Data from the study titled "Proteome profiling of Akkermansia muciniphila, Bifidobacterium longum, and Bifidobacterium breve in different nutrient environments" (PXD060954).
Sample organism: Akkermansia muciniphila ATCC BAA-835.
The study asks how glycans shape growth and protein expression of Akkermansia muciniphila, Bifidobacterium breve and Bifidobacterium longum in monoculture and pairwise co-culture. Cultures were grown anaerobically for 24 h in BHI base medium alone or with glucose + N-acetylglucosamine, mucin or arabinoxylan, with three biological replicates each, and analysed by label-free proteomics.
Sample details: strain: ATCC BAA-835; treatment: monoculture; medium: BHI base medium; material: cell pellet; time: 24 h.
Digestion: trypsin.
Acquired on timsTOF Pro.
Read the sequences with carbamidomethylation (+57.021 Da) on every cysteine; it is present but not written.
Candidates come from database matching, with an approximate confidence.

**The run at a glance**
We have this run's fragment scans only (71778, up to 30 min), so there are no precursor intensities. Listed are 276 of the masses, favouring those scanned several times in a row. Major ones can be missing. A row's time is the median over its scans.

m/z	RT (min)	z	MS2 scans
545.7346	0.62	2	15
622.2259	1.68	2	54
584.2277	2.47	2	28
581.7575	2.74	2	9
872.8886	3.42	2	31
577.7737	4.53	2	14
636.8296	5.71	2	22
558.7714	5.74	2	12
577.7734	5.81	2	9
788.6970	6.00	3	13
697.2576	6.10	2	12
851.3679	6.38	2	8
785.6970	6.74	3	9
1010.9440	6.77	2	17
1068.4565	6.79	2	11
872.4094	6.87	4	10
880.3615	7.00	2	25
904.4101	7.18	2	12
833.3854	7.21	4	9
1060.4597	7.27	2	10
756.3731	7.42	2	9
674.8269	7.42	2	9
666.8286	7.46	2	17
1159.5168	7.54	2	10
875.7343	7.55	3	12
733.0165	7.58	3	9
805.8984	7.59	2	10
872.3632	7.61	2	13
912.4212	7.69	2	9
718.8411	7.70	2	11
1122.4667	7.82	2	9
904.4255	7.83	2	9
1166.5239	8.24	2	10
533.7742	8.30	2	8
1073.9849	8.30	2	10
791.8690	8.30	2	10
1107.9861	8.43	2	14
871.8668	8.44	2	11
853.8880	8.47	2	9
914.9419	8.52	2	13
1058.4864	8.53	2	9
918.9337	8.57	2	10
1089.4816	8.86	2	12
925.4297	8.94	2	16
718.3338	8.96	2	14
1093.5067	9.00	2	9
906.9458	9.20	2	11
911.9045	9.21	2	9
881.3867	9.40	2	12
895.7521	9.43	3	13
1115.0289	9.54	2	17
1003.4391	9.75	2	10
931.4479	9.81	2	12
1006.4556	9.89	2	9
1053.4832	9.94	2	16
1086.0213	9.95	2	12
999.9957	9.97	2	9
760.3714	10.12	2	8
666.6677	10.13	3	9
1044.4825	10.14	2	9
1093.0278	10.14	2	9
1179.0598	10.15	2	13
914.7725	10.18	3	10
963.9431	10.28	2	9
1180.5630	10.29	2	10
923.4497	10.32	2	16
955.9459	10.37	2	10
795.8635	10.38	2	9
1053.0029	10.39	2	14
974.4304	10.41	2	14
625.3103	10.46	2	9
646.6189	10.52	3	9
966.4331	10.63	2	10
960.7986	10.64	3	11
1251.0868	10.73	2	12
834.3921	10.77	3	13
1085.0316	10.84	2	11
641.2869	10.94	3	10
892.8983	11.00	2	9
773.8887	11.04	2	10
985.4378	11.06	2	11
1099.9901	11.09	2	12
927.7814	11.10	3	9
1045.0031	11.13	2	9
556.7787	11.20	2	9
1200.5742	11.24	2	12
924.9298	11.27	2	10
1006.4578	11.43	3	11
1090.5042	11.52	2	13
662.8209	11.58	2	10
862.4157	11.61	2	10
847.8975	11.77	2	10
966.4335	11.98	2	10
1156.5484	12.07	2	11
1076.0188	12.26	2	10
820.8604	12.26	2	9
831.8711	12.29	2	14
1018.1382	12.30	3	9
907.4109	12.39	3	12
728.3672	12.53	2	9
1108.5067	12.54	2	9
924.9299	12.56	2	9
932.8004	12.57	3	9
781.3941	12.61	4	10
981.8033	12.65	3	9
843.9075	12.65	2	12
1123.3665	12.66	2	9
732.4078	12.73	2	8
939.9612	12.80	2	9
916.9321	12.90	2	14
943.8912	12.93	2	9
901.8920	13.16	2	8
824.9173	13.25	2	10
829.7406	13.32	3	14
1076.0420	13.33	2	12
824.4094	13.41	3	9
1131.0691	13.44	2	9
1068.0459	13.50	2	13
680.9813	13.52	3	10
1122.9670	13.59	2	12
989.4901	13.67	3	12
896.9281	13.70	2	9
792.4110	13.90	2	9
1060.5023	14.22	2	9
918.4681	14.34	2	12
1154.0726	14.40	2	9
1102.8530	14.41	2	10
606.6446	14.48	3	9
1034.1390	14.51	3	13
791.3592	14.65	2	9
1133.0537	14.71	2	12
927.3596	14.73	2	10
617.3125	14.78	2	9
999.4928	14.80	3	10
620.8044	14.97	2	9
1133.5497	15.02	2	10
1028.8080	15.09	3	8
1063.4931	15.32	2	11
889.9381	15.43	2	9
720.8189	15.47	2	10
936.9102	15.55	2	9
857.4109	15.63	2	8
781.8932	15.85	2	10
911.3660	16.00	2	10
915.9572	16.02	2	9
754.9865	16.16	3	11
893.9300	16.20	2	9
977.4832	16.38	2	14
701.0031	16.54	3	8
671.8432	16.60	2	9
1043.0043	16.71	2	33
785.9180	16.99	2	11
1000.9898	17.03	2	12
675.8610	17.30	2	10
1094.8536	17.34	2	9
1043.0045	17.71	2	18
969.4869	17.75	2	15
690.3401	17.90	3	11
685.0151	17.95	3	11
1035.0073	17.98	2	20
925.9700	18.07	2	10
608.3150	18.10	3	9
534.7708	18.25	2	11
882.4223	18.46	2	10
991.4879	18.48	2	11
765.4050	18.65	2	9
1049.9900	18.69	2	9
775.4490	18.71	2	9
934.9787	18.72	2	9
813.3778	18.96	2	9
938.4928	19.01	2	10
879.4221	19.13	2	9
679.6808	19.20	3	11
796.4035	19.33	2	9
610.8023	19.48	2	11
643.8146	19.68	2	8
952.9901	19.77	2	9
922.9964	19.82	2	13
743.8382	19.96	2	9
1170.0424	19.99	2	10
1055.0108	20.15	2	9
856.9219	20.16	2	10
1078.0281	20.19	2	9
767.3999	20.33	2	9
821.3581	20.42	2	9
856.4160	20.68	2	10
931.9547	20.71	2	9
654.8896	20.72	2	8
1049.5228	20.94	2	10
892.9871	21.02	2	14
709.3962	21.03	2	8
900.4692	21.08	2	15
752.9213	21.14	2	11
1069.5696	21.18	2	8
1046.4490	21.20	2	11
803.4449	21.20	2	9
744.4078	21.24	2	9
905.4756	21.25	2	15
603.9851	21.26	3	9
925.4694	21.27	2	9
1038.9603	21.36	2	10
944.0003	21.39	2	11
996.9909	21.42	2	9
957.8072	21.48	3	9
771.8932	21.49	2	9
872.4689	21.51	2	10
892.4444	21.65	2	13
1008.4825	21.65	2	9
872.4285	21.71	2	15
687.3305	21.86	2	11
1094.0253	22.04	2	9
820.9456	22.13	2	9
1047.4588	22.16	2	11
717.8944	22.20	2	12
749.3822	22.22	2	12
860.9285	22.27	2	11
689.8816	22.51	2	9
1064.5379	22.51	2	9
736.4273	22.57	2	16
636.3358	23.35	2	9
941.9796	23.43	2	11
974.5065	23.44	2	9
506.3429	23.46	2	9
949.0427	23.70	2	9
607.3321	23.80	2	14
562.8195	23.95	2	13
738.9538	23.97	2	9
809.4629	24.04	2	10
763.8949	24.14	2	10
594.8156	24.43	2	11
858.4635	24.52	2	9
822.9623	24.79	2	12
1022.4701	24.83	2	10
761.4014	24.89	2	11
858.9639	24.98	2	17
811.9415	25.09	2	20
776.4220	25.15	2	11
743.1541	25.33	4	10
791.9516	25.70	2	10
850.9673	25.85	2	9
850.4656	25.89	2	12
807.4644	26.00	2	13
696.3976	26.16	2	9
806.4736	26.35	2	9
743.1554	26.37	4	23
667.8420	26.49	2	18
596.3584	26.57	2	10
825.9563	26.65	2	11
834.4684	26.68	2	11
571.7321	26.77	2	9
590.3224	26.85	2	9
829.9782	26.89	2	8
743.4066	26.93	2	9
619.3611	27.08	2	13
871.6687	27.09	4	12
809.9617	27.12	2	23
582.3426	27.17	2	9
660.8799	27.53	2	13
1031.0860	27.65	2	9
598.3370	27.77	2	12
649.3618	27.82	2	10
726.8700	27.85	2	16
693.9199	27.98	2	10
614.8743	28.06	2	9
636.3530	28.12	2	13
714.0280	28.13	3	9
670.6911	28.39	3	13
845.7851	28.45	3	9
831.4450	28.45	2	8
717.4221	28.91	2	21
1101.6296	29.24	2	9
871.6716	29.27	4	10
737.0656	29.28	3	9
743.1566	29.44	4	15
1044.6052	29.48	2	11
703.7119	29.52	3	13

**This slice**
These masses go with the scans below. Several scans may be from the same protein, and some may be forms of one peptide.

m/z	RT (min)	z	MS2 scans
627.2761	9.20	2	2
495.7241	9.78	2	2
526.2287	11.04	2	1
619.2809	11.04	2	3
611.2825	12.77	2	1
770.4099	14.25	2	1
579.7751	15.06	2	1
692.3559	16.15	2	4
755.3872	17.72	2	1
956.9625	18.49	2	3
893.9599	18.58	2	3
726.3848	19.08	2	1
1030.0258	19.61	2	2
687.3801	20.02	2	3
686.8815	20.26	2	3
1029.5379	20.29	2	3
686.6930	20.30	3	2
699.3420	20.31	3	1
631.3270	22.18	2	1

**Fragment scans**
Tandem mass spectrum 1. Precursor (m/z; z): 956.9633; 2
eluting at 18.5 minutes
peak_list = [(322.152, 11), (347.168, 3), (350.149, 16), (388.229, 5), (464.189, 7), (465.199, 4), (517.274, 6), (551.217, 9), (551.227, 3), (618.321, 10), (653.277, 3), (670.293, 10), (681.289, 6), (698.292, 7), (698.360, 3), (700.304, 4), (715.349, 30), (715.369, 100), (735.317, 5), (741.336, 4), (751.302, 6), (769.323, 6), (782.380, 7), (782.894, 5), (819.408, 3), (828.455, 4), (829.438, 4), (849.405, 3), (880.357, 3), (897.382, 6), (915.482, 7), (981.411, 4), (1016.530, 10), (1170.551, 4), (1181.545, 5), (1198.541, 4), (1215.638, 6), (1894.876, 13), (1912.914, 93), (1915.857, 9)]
Marked peaks: 388.23: y3+ +NVR | 517.27: y4+ +E | 618.32: y5+ +T | 715.37: y6+ +P | 828.46: y7+ +I | 915.48: y8+ +S | 1016.53: y9+ +T | 1215.64: y11+ +AQ | 782.38: y14++ +NSF | 350.15: b2+ +YW | 464.19: b3+ +N | 551.23: b4+ +S | 698.29: b5+ +F | 769.32: b6+ +A | 897.38: b7+ +Q | 1198.54: b10+ +TSI | 751.30: b6-H2O+ | 880.36: b7-NH3+ | 981.41: b8-NH3+ | 1181.55: b10-NH3+ | 322.15: a2+ | 670.29: a5+ | 741.34: a6+ | 1170.55: a10+ | 1912.91: prec+ | 347.17: FAQ internal
First choice: YWNSFAQTSIPTENVR
Assignment confidence: 0.99
Protein: 2-succinyl-5-enolpyruvyl-6-hydroxy-3-cyclohexene-1-carboxylate synthase (menD, B2UPN5)

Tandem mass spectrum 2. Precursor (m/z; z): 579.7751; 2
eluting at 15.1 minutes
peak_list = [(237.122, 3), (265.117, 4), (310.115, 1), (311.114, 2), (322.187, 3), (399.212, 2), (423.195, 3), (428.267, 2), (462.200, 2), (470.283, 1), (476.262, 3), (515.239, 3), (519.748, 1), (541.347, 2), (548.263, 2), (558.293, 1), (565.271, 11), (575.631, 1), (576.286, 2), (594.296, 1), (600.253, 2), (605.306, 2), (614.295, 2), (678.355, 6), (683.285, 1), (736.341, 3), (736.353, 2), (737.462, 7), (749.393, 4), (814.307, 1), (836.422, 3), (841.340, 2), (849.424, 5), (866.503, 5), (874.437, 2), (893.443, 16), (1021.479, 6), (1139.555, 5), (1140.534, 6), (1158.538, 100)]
Marked peaks: 476.26: y4+ | 605.31: y5+ +E | 736.35: y6+ +M | 849.42: y7+ +L | 1021.48: y9+ +GD | 310.12: b3+ +HGD | 423.20: b4+ +L | 683.29: b6+ +ME | 814.31: b7+ +M | 1158.54: prec+
First choice: HGDLMEMVAR
Assignment confidence: 0.90
Protein: 5-nitroimidazole antibiotic resistance protein (Amuc_1953, B2UNQ0)
Likely also present: TYGSALGADFR (2+, m/z 579.28): 265.12: b2+ | 322.19: y2+ | 565.27: y5+ | 678.36: y6+ | 749.39: y7+ | 836.42: y8+ | 893.44: y9+

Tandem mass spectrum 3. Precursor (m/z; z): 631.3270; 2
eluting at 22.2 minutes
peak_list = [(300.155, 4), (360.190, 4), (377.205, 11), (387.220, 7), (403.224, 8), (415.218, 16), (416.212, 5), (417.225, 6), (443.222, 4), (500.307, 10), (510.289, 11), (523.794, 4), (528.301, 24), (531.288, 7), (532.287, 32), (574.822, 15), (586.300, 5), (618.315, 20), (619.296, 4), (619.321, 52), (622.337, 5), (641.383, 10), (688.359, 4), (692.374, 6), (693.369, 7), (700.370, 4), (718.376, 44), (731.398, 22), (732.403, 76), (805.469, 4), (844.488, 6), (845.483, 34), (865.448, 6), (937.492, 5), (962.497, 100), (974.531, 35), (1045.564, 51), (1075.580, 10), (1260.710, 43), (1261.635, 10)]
Marked peaks: 377.21: y3+ +TEK | 718.38: y6+ +PMI | 865.45: y7+ +F | 962.50: y8+ +P | 1075.58: y9+ +L | 300.16: b3+ +DAL | 700.37: y6-H2O+ | 586.30: PFPMI internal
First choice: DALPFPMITEK
Assignment confidence: 0.90
Protein: Uncharacterized protein (Amuc_1136, B2UR77)
Likely also present: TLAEILSGAIDR (2+, m/z 629.85): 415.22: b4+ | 528.30: b5+ | 531.29: y5+ | 618.32: y6+ | 641.38: b6+ | 731.40: y7+ | 844.49: y8+

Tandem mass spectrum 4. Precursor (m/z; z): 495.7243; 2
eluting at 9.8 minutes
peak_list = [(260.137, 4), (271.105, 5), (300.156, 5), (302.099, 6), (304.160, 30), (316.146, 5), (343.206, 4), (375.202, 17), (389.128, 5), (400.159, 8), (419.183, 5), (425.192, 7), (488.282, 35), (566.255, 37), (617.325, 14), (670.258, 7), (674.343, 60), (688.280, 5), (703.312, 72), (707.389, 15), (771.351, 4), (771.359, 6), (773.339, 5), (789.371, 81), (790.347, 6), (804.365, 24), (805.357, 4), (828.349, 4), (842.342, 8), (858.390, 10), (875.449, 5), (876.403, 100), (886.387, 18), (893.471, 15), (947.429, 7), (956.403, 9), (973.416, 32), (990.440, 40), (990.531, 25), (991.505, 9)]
Marked peaks: 304.16: y2+ +ER | 419.18: y3+ +D | 566.26: y4+ +F | 703.31: y5+ +H | 804.37: y6+ +T | 425.19: b3+ +WTH | 260.14: a2+ | 990.44: prec+ | 400.16: HFD internal
First choice: WTHFDER
Assignment confidence: 0.99
Protein: 2-succinyl-5-enolpyruvyl-6-hydroxy-3-cyclohexene-1-carboxylate synthase (menD, B2UPN5)

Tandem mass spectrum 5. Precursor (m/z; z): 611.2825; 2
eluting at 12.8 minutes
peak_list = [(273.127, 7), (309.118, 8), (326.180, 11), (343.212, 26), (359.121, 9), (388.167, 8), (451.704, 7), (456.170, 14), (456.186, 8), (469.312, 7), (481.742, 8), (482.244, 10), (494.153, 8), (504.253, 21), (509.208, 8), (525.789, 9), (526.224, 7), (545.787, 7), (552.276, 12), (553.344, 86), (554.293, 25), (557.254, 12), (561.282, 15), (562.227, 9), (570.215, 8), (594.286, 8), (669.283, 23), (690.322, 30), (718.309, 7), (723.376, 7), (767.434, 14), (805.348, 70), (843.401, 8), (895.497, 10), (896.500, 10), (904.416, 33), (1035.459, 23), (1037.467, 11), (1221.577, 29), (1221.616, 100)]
Marked peaks: 504.25: y4+ | 561.28: y5+ +G | 690.32: y6+ +E | 805.35: y7+ +D | 904.42: y8+ +V | 1035.46: y9+ +M | 718.31: b7+
First choice: SVMVDEGPTMR
Assignment confidence: 0.99
Protein: Large ribosomal subunit protein uL22 (rplV, B2UMT4)
Likely also present: NPDQDVPIPAR (2+, m/z 611.31): 553.34: y5+ | 570.22: b5+ | 669.28: b6+ | 895.50: y8+

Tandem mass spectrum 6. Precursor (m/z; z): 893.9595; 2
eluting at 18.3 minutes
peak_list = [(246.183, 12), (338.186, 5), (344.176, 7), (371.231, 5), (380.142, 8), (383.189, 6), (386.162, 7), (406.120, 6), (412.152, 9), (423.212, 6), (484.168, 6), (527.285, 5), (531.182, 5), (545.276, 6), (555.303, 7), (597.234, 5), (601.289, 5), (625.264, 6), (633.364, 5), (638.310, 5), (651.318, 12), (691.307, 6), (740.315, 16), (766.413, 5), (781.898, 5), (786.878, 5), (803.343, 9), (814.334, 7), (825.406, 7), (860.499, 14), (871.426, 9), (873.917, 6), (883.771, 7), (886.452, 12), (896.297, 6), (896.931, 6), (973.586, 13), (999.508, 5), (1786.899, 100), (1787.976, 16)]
Marked peaks: 246.18: y2+ +VK | 860.50: y8+ | 973.59: y9+ +L | 386.16: b4+ | 814.33: b8+ | 597.23: b6-NH3+ | 1786.90: prec+
First choice: ANAENNAELSVDTLVVK
Assignment confidence: 0.85
Protein: Large ribosomal subunit protein uL22 (rplV, B2UMT4)

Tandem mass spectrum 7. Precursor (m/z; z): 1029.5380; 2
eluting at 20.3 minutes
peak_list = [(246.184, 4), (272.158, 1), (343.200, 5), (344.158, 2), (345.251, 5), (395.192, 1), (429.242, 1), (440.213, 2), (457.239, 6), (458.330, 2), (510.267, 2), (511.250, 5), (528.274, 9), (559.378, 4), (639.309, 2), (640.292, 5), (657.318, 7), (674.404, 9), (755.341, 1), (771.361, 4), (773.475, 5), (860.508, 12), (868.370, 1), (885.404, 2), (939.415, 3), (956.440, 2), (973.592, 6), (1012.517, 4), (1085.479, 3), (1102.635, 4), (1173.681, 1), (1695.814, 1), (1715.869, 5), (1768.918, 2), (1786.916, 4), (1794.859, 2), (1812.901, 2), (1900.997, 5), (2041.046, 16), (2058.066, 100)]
Compared with scan 6, the neutral mass is about 271.16 Da heavier. Recurring here: that scan's y2+, y8+ and y9+. Moved by the same mass: that scan's b4+ to 657.32 (b7+ here), b8+ to 1085.48 (b11+ here).
Marked peaks: 246.18: y2+ +VK | 345.25: y3+ +V | 458.33: y4+ +L | 559.38: y5+ +T | 674.40: y6+ +D | 773.48: y7+ +V | 860.51: y8+ +S | 973.59: y9+ +L | 1102.64: y10+ +E | 1173.68: y11+ +A | 1715.87: y16+ | 1786.92: y17+ +A | 272.16: b3+ +SAL | 343.20: b4+ +A | 457.24: b5+ +N | 528.27: b6+ +A | 657.32: b7+ +E | 771.36: b8+ +N | 885.40: b9+ +N | 956.44: b10+ +A | 1085.48: b11+ +E | 1812.90: b18+ | 1768.92: y17-H2O+ | 440.21: b5-NH3+ | 510.27: b6-H2O+ | 511.25: b6-NH3+ | 639.31: b7-H2O+ | 640.29: b7-NH3+ | 868.37: b9-NH3+ | 939.42: b10-NH3+ | 1695.81: b17-H2O+ | 1794.86: b18-H2O+ | 429.24: a5+ | 2058.07: prec+
First choice: SALANAENNAELSVDTLVVK
Assignment confidence: 0.99
Protein: Large ribosomal subunit protein uL22 (rplV, B2UMT4)

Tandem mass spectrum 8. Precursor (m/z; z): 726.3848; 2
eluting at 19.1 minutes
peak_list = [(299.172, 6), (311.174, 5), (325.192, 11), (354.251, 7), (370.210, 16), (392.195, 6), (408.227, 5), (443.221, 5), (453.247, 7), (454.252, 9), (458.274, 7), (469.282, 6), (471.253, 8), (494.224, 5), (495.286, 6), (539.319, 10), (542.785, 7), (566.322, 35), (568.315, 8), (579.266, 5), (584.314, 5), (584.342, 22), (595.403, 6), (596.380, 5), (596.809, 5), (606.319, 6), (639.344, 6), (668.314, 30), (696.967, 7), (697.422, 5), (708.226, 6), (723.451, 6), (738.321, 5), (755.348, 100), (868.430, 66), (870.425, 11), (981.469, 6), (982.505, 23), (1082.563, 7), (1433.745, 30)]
Marked peaks: 668.31: y5+ | 755.35: y6+ +S | 868.43: y7+ +I | 1082.56: y9+ +TI | 370.21: b4+ | 471.25: b5+ +T | 584.34: b6+ +I | 697.42: b7+ +I | 738.32: y6-NH3+ | 596.81: y10-H2O++ | 453.25: b5-H2O+ | 566.32: b6-H2O+ | 299.17: LGQ internal
First choice: ALGQTIISGICYR
Assignment confidence: 0.90
Protein: Uncharacterized protein (Amuc_1136, B2UR77)

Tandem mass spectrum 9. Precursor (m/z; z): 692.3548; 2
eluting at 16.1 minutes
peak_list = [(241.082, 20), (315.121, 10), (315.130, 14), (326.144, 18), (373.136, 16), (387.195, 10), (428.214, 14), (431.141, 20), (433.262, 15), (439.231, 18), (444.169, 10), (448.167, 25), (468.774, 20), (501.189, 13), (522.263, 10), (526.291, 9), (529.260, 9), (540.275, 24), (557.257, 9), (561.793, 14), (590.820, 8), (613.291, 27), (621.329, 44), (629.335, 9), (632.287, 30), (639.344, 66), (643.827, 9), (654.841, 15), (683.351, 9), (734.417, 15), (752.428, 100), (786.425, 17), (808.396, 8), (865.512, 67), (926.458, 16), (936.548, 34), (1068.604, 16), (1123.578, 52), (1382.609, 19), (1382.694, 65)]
Marked peaks: 448.17: y4+ | 632.29: y6+ +LA | 326.14: b3+ +TSH | 439.23: b4+ +I | 540.28: b5+ +T | 639.34: b6+ +V | 752.43: b7+ +I | 865.51: b8+ +L | 433.26: b8++ | 936.55: b9+ +A | 468.77: b9++ | 526.29: b10++ +D | 654.84: b12++ +QE | 315.13: y3-H2O+ | 431.14: y4-NH3+ | 501.19: y5-H2O+ | 522.26: b5-H2O+ | 621.33: b6-H2O+ | 734.42: b7-H2O+ | 683.35: prec-H2O++ | 373.14: DQE internal | 428.21: LADQ internal | 444.17: ADQE internal
First choice: TSHITVILADQEG
Assignment confidence: 0.99
Protein: Large ribosomal subunit protein uL22 (rplV, B2UMT4)

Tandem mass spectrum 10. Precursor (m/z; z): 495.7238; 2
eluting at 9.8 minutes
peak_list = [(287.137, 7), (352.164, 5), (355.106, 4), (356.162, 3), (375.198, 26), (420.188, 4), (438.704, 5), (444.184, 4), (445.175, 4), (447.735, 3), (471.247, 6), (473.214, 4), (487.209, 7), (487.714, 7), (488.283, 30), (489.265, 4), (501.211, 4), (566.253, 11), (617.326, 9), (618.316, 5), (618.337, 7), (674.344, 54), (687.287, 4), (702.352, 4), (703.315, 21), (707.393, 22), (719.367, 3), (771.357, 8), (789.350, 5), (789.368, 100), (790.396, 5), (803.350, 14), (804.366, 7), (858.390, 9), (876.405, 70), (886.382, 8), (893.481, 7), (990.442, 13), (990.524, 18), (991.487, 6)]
Same precursor as scan 4 and at about the same time. Shared peaks include scan 4's y4+, y5+ and y6+.
Marked peaks: 566.25: y4+ | 703.32: y5+ +H | 352.16: y5++ | 804.37: y6+ +T | 687.29: b5+ | 287.14: y2-NH3+ | 487.21: prec-NH3++ | 990.44: prec+ | 487.71: prec-NH3++ 13C
First choice: WTHFDER
Assignment confidence: 0.90
Protein: 2-succinyl-5-enolpyruvyl-6-hydroxy-3-cyclohexene-1-carboxylate synthase (menD, B2UPN5)

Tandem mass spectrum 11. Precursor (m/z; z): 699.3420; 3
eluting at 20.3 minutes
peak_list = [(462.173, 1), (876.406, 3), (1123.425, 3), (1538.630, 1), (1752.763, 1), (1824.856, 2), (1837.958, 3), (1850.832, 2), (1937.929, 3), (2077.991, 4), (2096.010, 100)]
Marked peaks: 1824.86: y17+ | 1937.93: y18+ +L | 1123.43: b11+ | 1850.83: b18+ | 2096.01: prec+
First choice: SALANAENNAELSVDTLVVK with a calcium ion in place of two protons (+37.947 Da); the site is not settled
Assignment confidence: 0.40
Protein: Large ribosomal subunit protein uL22 (rplV, B2UMT4), if the peptide is right

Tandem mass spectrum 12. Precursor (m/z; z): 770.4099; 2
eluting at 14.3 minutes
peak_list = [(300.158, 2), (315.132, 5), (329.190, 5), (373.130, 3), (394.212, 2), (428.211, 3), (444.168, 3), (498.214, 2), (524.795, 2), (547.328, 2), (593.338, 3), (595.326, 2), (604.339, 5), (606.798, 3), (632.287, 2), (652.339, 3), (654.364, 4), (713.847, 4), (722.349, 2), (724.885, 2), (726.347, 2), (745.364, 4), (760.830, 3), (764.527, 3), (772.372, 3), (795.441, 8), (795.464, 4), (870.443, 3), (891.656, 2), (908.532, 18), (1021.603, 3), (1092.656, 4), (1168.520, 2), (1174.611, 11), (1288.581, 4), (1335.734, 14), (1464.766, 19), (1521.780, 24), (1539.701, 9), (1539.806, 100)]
Compared with scan 9, the neutral mass is about 156.11 Da heavier. The peaks in common include scan 9's y6+. Moved by the same mass, divided by the ion's charge: scan 9's b6+ to 795.44 (b7+ here), b7+ to 908.53 (b8+ here), b8+ to 1021.60 (b9+ here), b9+ to 1092.66 (b10+ here), b10++ to 604.34 (b11++ here).
Marked peaks: 632.29: y6+ | 745.36: y7+ +I | 595.33: b5+ | 795.44: b7+ +TV | 908.53: b8+ +I | 1021.60: b9+ +L | 1092.66: b10+ +A | 604.34: b11++ +D | 1335.73: b12+ +Q | 1464.77: b13+ +E | 315.13: y3-H2O+ | 1539.81: prec+ | 373.13: DQE internal | 428.21: LADQ internal | 444.17: ADQE internal
First choice: RTSHITVILADQEG
Assignment confidence: 0.99
Protein: Large ribosomal subunit protein uL22 (rplV, B2UMT4)

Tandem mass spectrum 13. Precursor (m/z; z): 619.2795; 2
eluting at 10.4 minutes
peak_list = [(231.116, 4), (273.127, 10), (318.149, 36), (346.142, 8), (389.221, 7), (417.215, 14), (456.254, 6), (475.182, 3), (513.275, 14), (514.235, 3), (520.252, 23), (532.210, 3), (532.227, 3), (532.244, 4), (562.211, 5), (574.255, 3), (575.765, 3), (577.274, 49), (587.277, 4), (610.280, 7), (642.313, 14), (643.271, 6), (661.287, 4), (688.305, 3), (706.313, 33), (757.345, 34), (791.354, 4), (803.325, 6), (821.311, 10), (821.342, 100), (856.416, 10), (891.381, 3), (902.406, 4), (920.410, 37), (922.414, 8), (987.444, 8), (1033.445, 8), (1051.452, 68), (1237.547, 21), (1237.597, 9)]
Relative to scan 5, the neutral mass is about 15.99 Da heavier. Shifted by that mass: scan 5's y4+ to 520.25, y5+ to 577.27, y6+ to 706.31, y7+ to 821.34, y8+ to 920.41.
Marked peaks: 520.25: y4+ | 577.27: y5+ +G | 706.31: y6+ +E | 821.34: y7+ +D | 920.41: y8+ +V | 1051.45: y9+ +M | 575.77: y10++ +V | 318.15: b3+ +SVM | 417.22: b4+ +V | 532.24: b5+ +D | 661.29: b6+ +E | 456.25: y4-CH4SO+ | 513.28: y5-CH4SO+ | 688.31: y6-H2O+ | 757.35: y7-CH4SO+ | 803.33: y7-H2O+ | 856.42: y8-CH4SO+ | 902.41: y8-H2O+ | 1033.45: y9-H2O+ | 514.24: b5-H2O+ | 643.27: b6-H2O+ | 389.22: a4+ | 587.28: prec-CH4SO++ | 610.28: prec-H2O++ | 1237.55: prec+ | 231.12: VM internal | 346.14: MVD internal | 475.18: MVDE internal
First choice: SVMVDEGPTM(ox)R
Assignment confidence: 0.99
Protein: Large ribosomal subunit protein uL22 (rplV, B2UMT4)

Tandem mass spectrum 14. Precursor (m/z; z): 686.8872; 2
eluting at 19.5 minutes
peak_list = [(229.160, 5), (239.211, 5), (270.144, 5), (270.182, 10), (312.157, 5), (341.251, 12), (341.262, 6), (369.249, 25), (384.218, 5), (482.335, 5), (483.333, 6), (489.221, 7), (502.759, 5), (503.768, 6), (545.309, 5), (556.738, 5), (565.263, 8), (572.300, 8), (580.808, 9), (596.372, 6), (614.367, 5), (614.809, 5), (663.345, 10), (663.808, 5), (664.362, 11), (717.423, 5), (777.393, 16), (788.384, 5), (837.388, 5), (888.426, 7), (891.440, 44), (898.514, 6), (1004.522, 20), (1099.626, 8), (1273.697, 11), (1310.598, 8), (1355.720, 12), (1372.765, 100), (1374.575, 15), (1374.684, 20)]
Marked peaks: 663.35: y7+ | 777.39: y8+ +N | 891.44: y9+ +N | 1004.52: y10+ +I | 502.76: y10++ | 580.81: y12++ +GV | 1273.70: y13+ +L | 270.18: b3+ +VLG | 369.25: b4+ +V | 482.34: b5+ +I | 596.37: b6+ +N | 572.30: y12-NH3++ | 341.25: a4+ | 1372.77: prec+
First choice: VLGVINNGGGGIFR
Assignment confidence: 0.99
Protein: 2-succinyl-5-enolpyruvyl-6-hydroxy-3-cyclohexene-1-carboxylate synthase (menD, B2UPN5)

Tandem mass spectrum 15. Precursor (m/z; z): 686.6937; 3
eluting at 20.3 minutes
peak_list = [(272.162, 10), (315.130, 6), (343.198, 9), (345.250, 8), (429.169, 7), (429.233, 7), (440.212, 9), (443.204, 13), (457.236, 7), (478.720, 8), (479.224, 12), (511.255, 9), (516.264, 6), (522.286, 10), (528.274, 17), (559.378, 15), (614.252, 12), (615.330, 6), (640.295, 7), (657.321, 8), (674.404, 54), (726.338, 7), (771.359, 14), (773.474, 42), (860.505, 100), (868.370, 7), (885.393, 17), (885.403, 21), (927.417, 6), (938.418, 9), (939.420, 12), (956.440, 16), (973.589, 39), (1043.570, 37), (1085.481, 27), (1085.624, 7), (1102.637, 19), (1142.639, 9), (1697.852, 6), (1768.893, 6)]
The same neutral mass as scan 7, at another charge and at about the same time. Shared peaks include scan 7's b11+, y3+, y5+, y6+, y7+, y8+, y9+ and y10+.
Marked peaks: 345.25: y3+ +VVK | 559.38: y5+ +TL | 674.40: y6+ +D | 773.47: y7+ +V | 860.51: y8+ +S | 973.59: y9+ +L | 1102.64: y10+ +E | 272.16: b3+ +SAL | 343.20: b4+ +A | 457.24: b5+ +N | 528.27: b6+ +A | 657.32: b7+ +E | 771.36: b8+ +N | 885.40: b9+ +N | 956.44: b10+ +A | 1085.48: b11+ +E | 1697.85: y16-H2O+ | 1768.89: y17-H2O+ | 440.21: b5-NH3+ | 511.26: b6-NH3+ | 640.30: b7-NH3+ | 868.37: b9-NH3+ | 938.42: b10-H2O+ | 939.42: b10-NH3+ | 315.13: NAE internal | 429.17: NAEN internal | 429.23: ELSV internal
First choice: SALANAENNAELSVDTLVVK
Assignment confidence: 0.99
Protein: Large ribosomal subunit protein uL22 (rplV, B2UMT4)

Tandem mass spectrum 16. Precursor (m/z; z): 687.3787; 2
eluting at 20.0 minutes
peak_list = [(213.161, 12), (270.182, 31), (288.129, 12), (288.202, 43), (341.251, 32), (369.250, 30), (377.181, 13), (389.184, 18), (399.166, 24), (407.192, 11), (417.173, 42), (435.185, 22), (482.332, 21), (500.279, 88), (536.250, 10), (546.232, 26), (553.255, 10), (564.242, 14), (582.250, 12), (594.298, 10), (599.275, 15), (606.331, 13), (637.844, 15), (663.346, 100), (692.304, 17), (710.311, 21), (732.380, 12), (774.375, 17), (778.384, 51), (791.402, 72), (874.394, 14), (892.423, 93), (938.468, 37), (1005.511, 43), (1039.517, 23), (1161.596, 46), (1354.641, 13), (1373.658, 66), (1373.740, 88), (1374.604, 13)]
Against scan 14, the neutral mass is about 0.98 Da heavier. Recurring here: that scan's b3+, b4+, b5+ and y7+. Moved by the same mass: that scan's y8+ to 778.38, y9+ to 892.42, y10+ to 1005.51.
Marked peaks: 606.33: y6+ | 663.35: y7+ +G | 778.38: y8+ +N(deam) | 892.42: y9+ +N | 1005.51: y10+ +I | 1161.60: y12+ +GV | 637.84: y13++ +L | 213.16: b2+ +VL | 270.18: b3+ +G | 369.25: b4+ +V | 482.33: b5+ +I | 341.25: a4+
First choice: VLGVINN(deam)GGGGIFR
Assignment confidence: 0.99
Protein: 2-succinyl-5-enolpyruvyl-6-hydroxy-3-cyclohexene-1-carboxylate synthase (menD, B2UPN5)

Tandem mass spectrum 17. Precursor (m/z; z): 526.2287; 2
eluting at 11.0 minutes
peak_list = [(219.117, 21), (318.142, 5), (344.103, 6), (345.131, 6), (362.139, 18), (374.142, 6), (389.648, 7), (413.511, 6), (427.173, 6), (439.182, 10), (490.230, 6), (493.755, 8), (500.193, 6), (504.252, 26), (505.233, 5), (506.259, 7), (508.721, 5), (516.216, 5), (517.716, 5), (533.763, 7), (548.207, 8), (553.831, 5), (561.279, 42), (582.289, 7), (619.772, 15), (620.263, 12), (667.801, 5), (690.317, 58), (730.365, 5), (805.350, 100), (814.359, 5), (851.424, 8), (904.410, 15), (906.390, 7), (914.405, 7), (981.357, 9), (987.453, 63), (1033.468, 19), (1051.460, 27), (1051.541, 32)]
Compared with scan 5, the neutral mass is about 170.11 Da lighter. Recurring here: that scan's y4+, y5+, y6+, y7+ and y8+. Moved by the same mass: scan 5's b7+ to 548.21 (b5+ here).
Marked peaks: 504.25: y4+ | 561.28: y5+ +G | 690.32: y6+ +E | 805.35: y7+ +D | 904.41: y8+ +V | 362.14: b3+ +M(ox)VD | 548.21: b5+ +EG | 219.12: a2+ | 517.72: prec-NH3++
First choice: M(ox)VDEGPTMR
Assignment confidence: 0.99
Protein: Large ribosomal subunit protein uL22 (rplV, B2UMT4)

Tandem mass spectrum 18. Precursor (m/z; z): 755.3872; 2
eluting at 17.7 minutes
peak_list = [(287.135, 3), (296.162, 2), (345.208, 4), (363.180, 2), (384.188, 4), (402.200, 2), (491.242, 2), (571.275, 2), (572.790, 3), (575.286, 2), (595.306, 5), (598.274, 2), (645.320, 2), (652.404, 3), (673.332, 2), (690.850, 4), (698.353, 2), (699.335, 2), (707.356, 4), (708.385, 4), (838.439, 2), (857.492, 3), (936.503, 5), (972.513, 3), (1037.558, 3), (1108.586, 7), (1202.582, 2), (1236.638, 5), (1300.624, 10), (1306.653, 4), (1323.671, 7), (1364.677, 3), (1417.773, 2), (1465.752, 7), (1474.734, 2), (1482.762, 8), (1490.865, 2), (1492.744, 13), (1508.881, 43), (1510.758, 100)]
Marked peaks: 345.21: y3+ +TPK | 595.31: y5+ +SY | 708.39: y6+ +L | 936.50: y8+ +DI | 1037.56: y9+ +T | 1108.59: y10+ +A | 1236.64: y11+ +Q | 1323.67: y12+ +S | 402.20: b4+ | 491.24: y4-NH3+ | 1306.65: y12-NH3+ | 384.19: b4-H2O+
First choice: SVSQATDILSYTPK
Assignment confidence: 0.99
Protein: Large ribosomal subunit protein uL22 (rplV, B2UMT4)

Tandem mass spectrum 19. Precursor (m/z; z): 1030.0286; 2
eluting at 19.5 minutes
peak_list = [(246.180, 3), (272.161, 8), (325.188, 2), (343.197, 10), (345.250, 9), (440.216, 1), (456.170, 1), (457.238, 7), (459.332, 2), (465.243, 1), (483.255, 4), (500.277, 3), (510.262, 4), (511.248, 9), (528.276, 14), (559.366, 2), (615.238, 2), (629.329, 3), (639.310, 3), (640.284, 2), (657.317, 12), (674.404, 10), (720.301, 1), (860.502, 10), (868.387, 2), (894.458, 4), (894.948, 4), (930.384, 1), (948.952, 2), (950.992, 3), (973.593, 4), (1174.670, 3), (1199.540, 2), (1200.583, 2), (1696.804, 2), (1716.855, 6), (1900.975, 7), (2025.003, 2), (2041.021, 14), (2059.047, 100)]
Compared with scan 7, the neutral mass is about 0.98 Da heavier. Shared peaks include scan 7's b5+, b6+, b7+, y2+, y3+, y6+, y8+ and y9+. Shifted by that mass: that scan's y16+ to 1716.86.
Marked peaks: 246.18: y2+ +VK | 345.25: y3+ +V | 674.40: y6+ +DTL | 860.50: y8+ +SV | 973.59: y9+ +L | 1716.86: y16+ | 894.46: y17++ +A | 1900.98: y18+ +L | 950.99: y18++ | 272.16: b3+ +SAL | 343.20: b4+ +A | 457.24: b5+ +N | 528.28: b6+ +A | 657.32: b7+ +E | 1199.54: b12+ | 325.19: b4-H2O+ | 440.22: b5-NH3+ | 510.26: b6-H2O+ | 511.25: b6-NH3+ | 639.31: b7-H2O+ | 640.28: b7-NH3+ | 1696.80: b17-H2O+ | 500.28: a6+ | 2059.05: prec+
First choice: SALANAENN(deam)AELSVDTLVVK
Assignment confidence: 0.50
Next best: SALANAEN(deam)NAELSVDTLVVK (prob. 0.30)
Positional isomers that this scan does not fully resolve.
Protein: Large ribosomal subunit protein uL22 (rplV, B2UMT4), if the peptide is right

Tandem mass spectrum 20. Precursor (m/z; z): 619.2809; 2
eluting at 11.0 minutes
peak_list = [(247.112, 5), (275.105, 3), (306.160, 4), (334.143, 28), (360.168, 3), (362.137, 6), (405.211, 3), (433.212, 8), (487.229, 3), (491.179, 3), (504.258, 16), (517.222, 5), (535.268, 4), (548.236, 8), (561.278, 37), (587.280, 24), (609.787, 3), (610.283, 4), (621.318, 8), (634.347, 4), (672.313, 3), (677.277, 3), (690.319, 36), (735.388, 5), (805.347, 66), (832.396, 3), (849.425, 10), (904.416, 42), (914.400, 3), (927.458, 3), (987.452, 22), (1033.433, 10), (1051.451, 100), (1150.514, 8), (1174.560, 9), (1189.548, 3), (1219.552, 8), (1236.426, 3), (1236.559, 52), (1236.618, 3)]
Against scan 5, the neutral mass is about 16.00 Da heavier. The peaks in common include that scan's y4+, y5+, y6+, y7+ and y8+. Moved by the same mass: scan 5's y9+ to 1051.45.
Marked peaks: 306.16: y2+ +MR | 504.26: y4+ +PT | 561.28: y5+ +G | 690.32: y6+ +E | 805.35: y7+ +D | 904.42: y8+ +V | 1051.45: y9+ +M(ox) | 1150.51: y10+ +V | 334.14: b3+ +SVM(ox) | 433.21: b4+ +V | 548.24: b5+ +D | 677.28: b6+ +E | 487.23: y4-NH3+ | 672.31: y6-H2O+ | 987.45: y9-CH4SO+ | 1033.43: y9-H2O+ | 517.22: y9-H2O++ | 914.40: b9-H2O+ | 587.28: prec-CH4SO++ | 247.11: VM(ox) internal | 362.14: M(ox)VD internal | 491.18: M(ox)VDE internal
First choice: SVM(ox)VDEGPTMR
Assignment confidence: 0.99
Protein: Large ribosomal subunit protein uL22 (rplV, B2UMT4)

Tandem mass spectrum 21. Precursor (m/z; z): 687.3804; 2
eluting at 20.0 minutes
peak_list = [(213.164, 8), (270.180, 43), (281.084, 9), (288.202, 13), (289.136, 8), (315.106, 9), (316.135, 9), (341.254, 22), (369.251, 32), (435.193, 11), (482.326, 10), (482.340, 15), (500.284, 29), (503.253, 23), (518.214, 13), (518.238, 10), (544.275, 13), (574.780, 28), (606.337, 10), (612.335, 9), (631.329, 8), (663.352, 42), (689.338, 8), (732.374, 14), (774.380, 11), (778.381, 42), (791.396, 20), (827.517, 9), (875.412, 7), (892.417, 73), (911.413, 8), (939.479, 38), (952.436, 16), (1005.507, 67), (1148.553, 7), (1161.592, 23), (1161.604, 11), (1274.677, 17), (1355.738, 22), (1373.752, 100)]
Same precursor as scan 16 and at about the same time. The peaks in common include scan 16's b4+, b5+, y6+, y7+, y8+, y9+, y10+ and y12+.
Marked peaks: 606.34: y6+ | 663.35: y7+ +G | 778.38: y8+ +N(deam) | 892.42: y9+ +N | 1005.51: y10+ +I | 503.25: y10++ | 1161.60: y12+ +GV | 1274.68: y13+ +L | 270.18: b3+ +VLG | 369.25: b4+ +V | 482.34: b5+ +I | 939.48: b11+ | 875.41: y9-NH3+ | 544.28: y11-NH3++ | 341.25: a4+ | 1373.75: prec+
First choice: VLGVINN(deam)GGGGIFR
Assignment confidence: 0.99
Protein: 2-succinyl-5-enolpyruvyl-6-hydroxy-3-cyclohexene-1-carboxylate synthase (menD, B2UPN5)

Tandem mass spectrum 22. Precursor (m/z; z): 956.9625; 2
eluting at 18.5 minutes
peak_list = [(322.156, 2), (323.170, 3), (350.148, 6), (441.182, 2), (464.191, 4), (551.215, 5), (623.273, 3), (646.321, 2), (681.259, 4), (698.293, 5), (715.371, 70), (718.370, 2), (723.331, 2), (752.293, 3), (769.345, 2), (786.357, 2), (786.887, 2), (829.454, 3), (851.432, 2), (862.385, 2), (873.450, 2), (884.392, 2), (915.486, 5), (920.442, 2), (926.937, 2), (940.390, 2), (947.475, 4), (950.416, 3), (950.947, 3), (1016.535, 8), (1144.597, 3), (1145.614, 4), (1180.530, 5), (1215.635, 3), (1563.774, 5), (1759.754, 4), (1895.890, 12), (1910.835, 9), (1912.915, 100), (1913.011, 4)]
Same precursor as scan 1 and at about the same time. Recurring here: that scan's b2+, b3+, b4+, b5+, y6+, y8+, y9+ and y11+.
Marked peaks: 715.37: y6+ | 915.49: y8+ +SI | 1016.54: y9+ +T | 1144.60: y10+ +Q | 1215.64: y11+ +A | 1563.77: y14+ +NSF | 350.15: b2+ +YW | 464.19: b3+ +N | 551.22: b4+ +S | 698.29: b5+ +F | 681.26: b5-NH3+ | 752.29: b6-NH3+ | 1180.53: b10-H2O+ | 322.16: a2+ | 1912.92: prec+
First choice: YWNSFAQTSIPTENVR
Assignment confidence: 0.99
Protein: 2-succinyl-5-enolpyruvyl-6-hydroxy-3-cyclohexene-1-carboxylate synthase (menD, B2UPN5)

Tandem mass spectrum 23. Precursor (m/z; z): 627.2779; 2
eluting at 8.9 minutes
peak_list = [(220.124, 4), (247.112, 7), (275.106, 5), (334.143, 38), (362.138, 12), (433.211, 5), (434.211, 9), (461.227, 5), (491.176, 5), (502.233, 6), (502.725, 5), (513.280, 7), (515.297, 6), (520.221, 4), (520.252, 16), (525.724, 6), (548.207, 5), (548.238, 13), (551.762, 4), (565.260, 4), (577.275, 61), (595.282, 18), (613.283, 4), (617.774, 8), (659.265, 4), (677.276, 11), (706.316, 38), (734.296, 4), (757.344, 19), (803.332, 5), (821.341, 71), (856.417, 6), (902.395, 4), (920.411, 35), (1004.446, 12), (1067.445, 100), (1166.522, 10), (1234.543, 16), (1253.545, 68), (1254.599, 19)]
Relative to scan 20, the neutral mass is about 15.99 Da heavier. Recurring here: scan 20's b3+, b4+, b5+ and b6+. Shifted by that mass: scan 20's y4+ to 520.25, y5+ to 577.28, y6+ to 706.32, y7+ to 821.34, y8+ to 920.41.
Marked peaks: 520.25: y4+ | 577.28: y5+ +G | 706.32: y6+ +E | 821.34: y7+ +D | 920.41: y8+ +V | 1067.45: y9+ +M(ox) | 1166.52: y10+ +V | 334.14: b3+ +SVM(ox) | 433.21: b4+ +V | 548.24: b5+ +D | 677.28: b6+ +E | 734.30: b7+ +G | 513.28: y5-CH4SO+ | 757.34: y7-CH4SO+ | 803.33: y7-H2O+ | 856.42: y8-CH4SO+ | 902.40: y8-H2O+ | 613.28: b6-CH4SO+ | 659.27: b6-H2O+ | 1253.55: prec+ | 247.11: VM(ox) internal | 362.14: M(ox)VD internal | 491.18: M(ox)VDE internal
First choice: SVM(ox)VDEGPTM(ox)R
Assignment confidence: 0.99
Protein: Large ribosomal subunit protein uL22 (rplV, B2UMT4)

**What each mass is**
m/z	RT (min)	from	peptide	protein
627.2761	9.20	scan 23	SVM(ox)VDEGPTM(ox)R	rplV
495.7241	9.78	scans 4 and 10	WTHFDER	menD
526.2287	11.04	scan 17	M(ox)VDEGPTMR	rplV
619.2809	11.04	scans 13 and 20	SVM(ox)VDEGPTMR	rplV
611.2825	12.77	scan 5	SVMVDEGPTMR	rplV
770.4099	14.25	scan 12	RTSHITVILADQEG	rplV
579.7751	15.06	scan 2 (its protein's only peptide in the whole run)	HGDLMEMVAR	5-nitroimidazole antibiotic resistance protein (B2UNQ0) (rests on one peptide)
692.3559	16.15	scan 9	TSHITVILADQEG	rplV
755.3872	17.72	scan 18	SVSQATDILSYTPK	rplV
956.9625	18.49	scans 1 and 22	YWNSFAQTSIPTENVR	menD
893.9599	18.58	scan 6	ANAENNAELSVDTLVVK	rplV
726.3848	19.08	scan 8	ALGQTIISGICYR	Uncharacterized protein (B2UR77)
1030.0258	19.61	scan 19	SALANAENN(deam)AELSVDTLVVK (uncertain)	rplV, if the peptide is right
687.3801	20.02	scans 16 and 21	VLGVINN(deam)GGGGIFR	menD
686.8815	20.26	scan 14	VLGVINNGGGGIFR	menD
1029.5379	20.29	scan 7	SALANAENNAELSVDTLVVK	rplV
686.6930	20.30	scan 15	SALANAENNAELSVDTLVVK	rplV
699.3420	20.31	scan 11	SALANAENNAELSVDTLVVK and a calcium ion in place of two protons (+37.947 Da), position not fixed by the fragments (only a guess)	rplV, if the peptide is right
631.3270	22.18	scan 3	DALPFPMITEK	Uncharacterized protein (B2UR77)

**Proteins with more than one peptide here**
- Scans 1, 4, 10, 14, 16, 21 and 22: 3 peptides of 2-succinyl-5-enolpyruvyl-6-hydroxy-3-cyclohexene-1-carboxylate synthase (menD, B2UPN5). These scans cover residues 47-53, 373-388 and 441-454 of its 533 residues.
- Scans 3 and 8: 2 peptides of Uncharacterized protein (Amuc_1136, B2UR77). These scans cover residues 57-69 and 156-166 of its 417 residues.
- Scans 5, 6, 7, 9, 12, 13, 15, 17, 18, 20 and 23: 7 peptides of Large ribosomal subunit protein uL22 (rplV, B2UMT4). These scans cover residues 28-41, 53-83 and 99-112 of its 112 residues. Scans 11 and 19 may belong here too.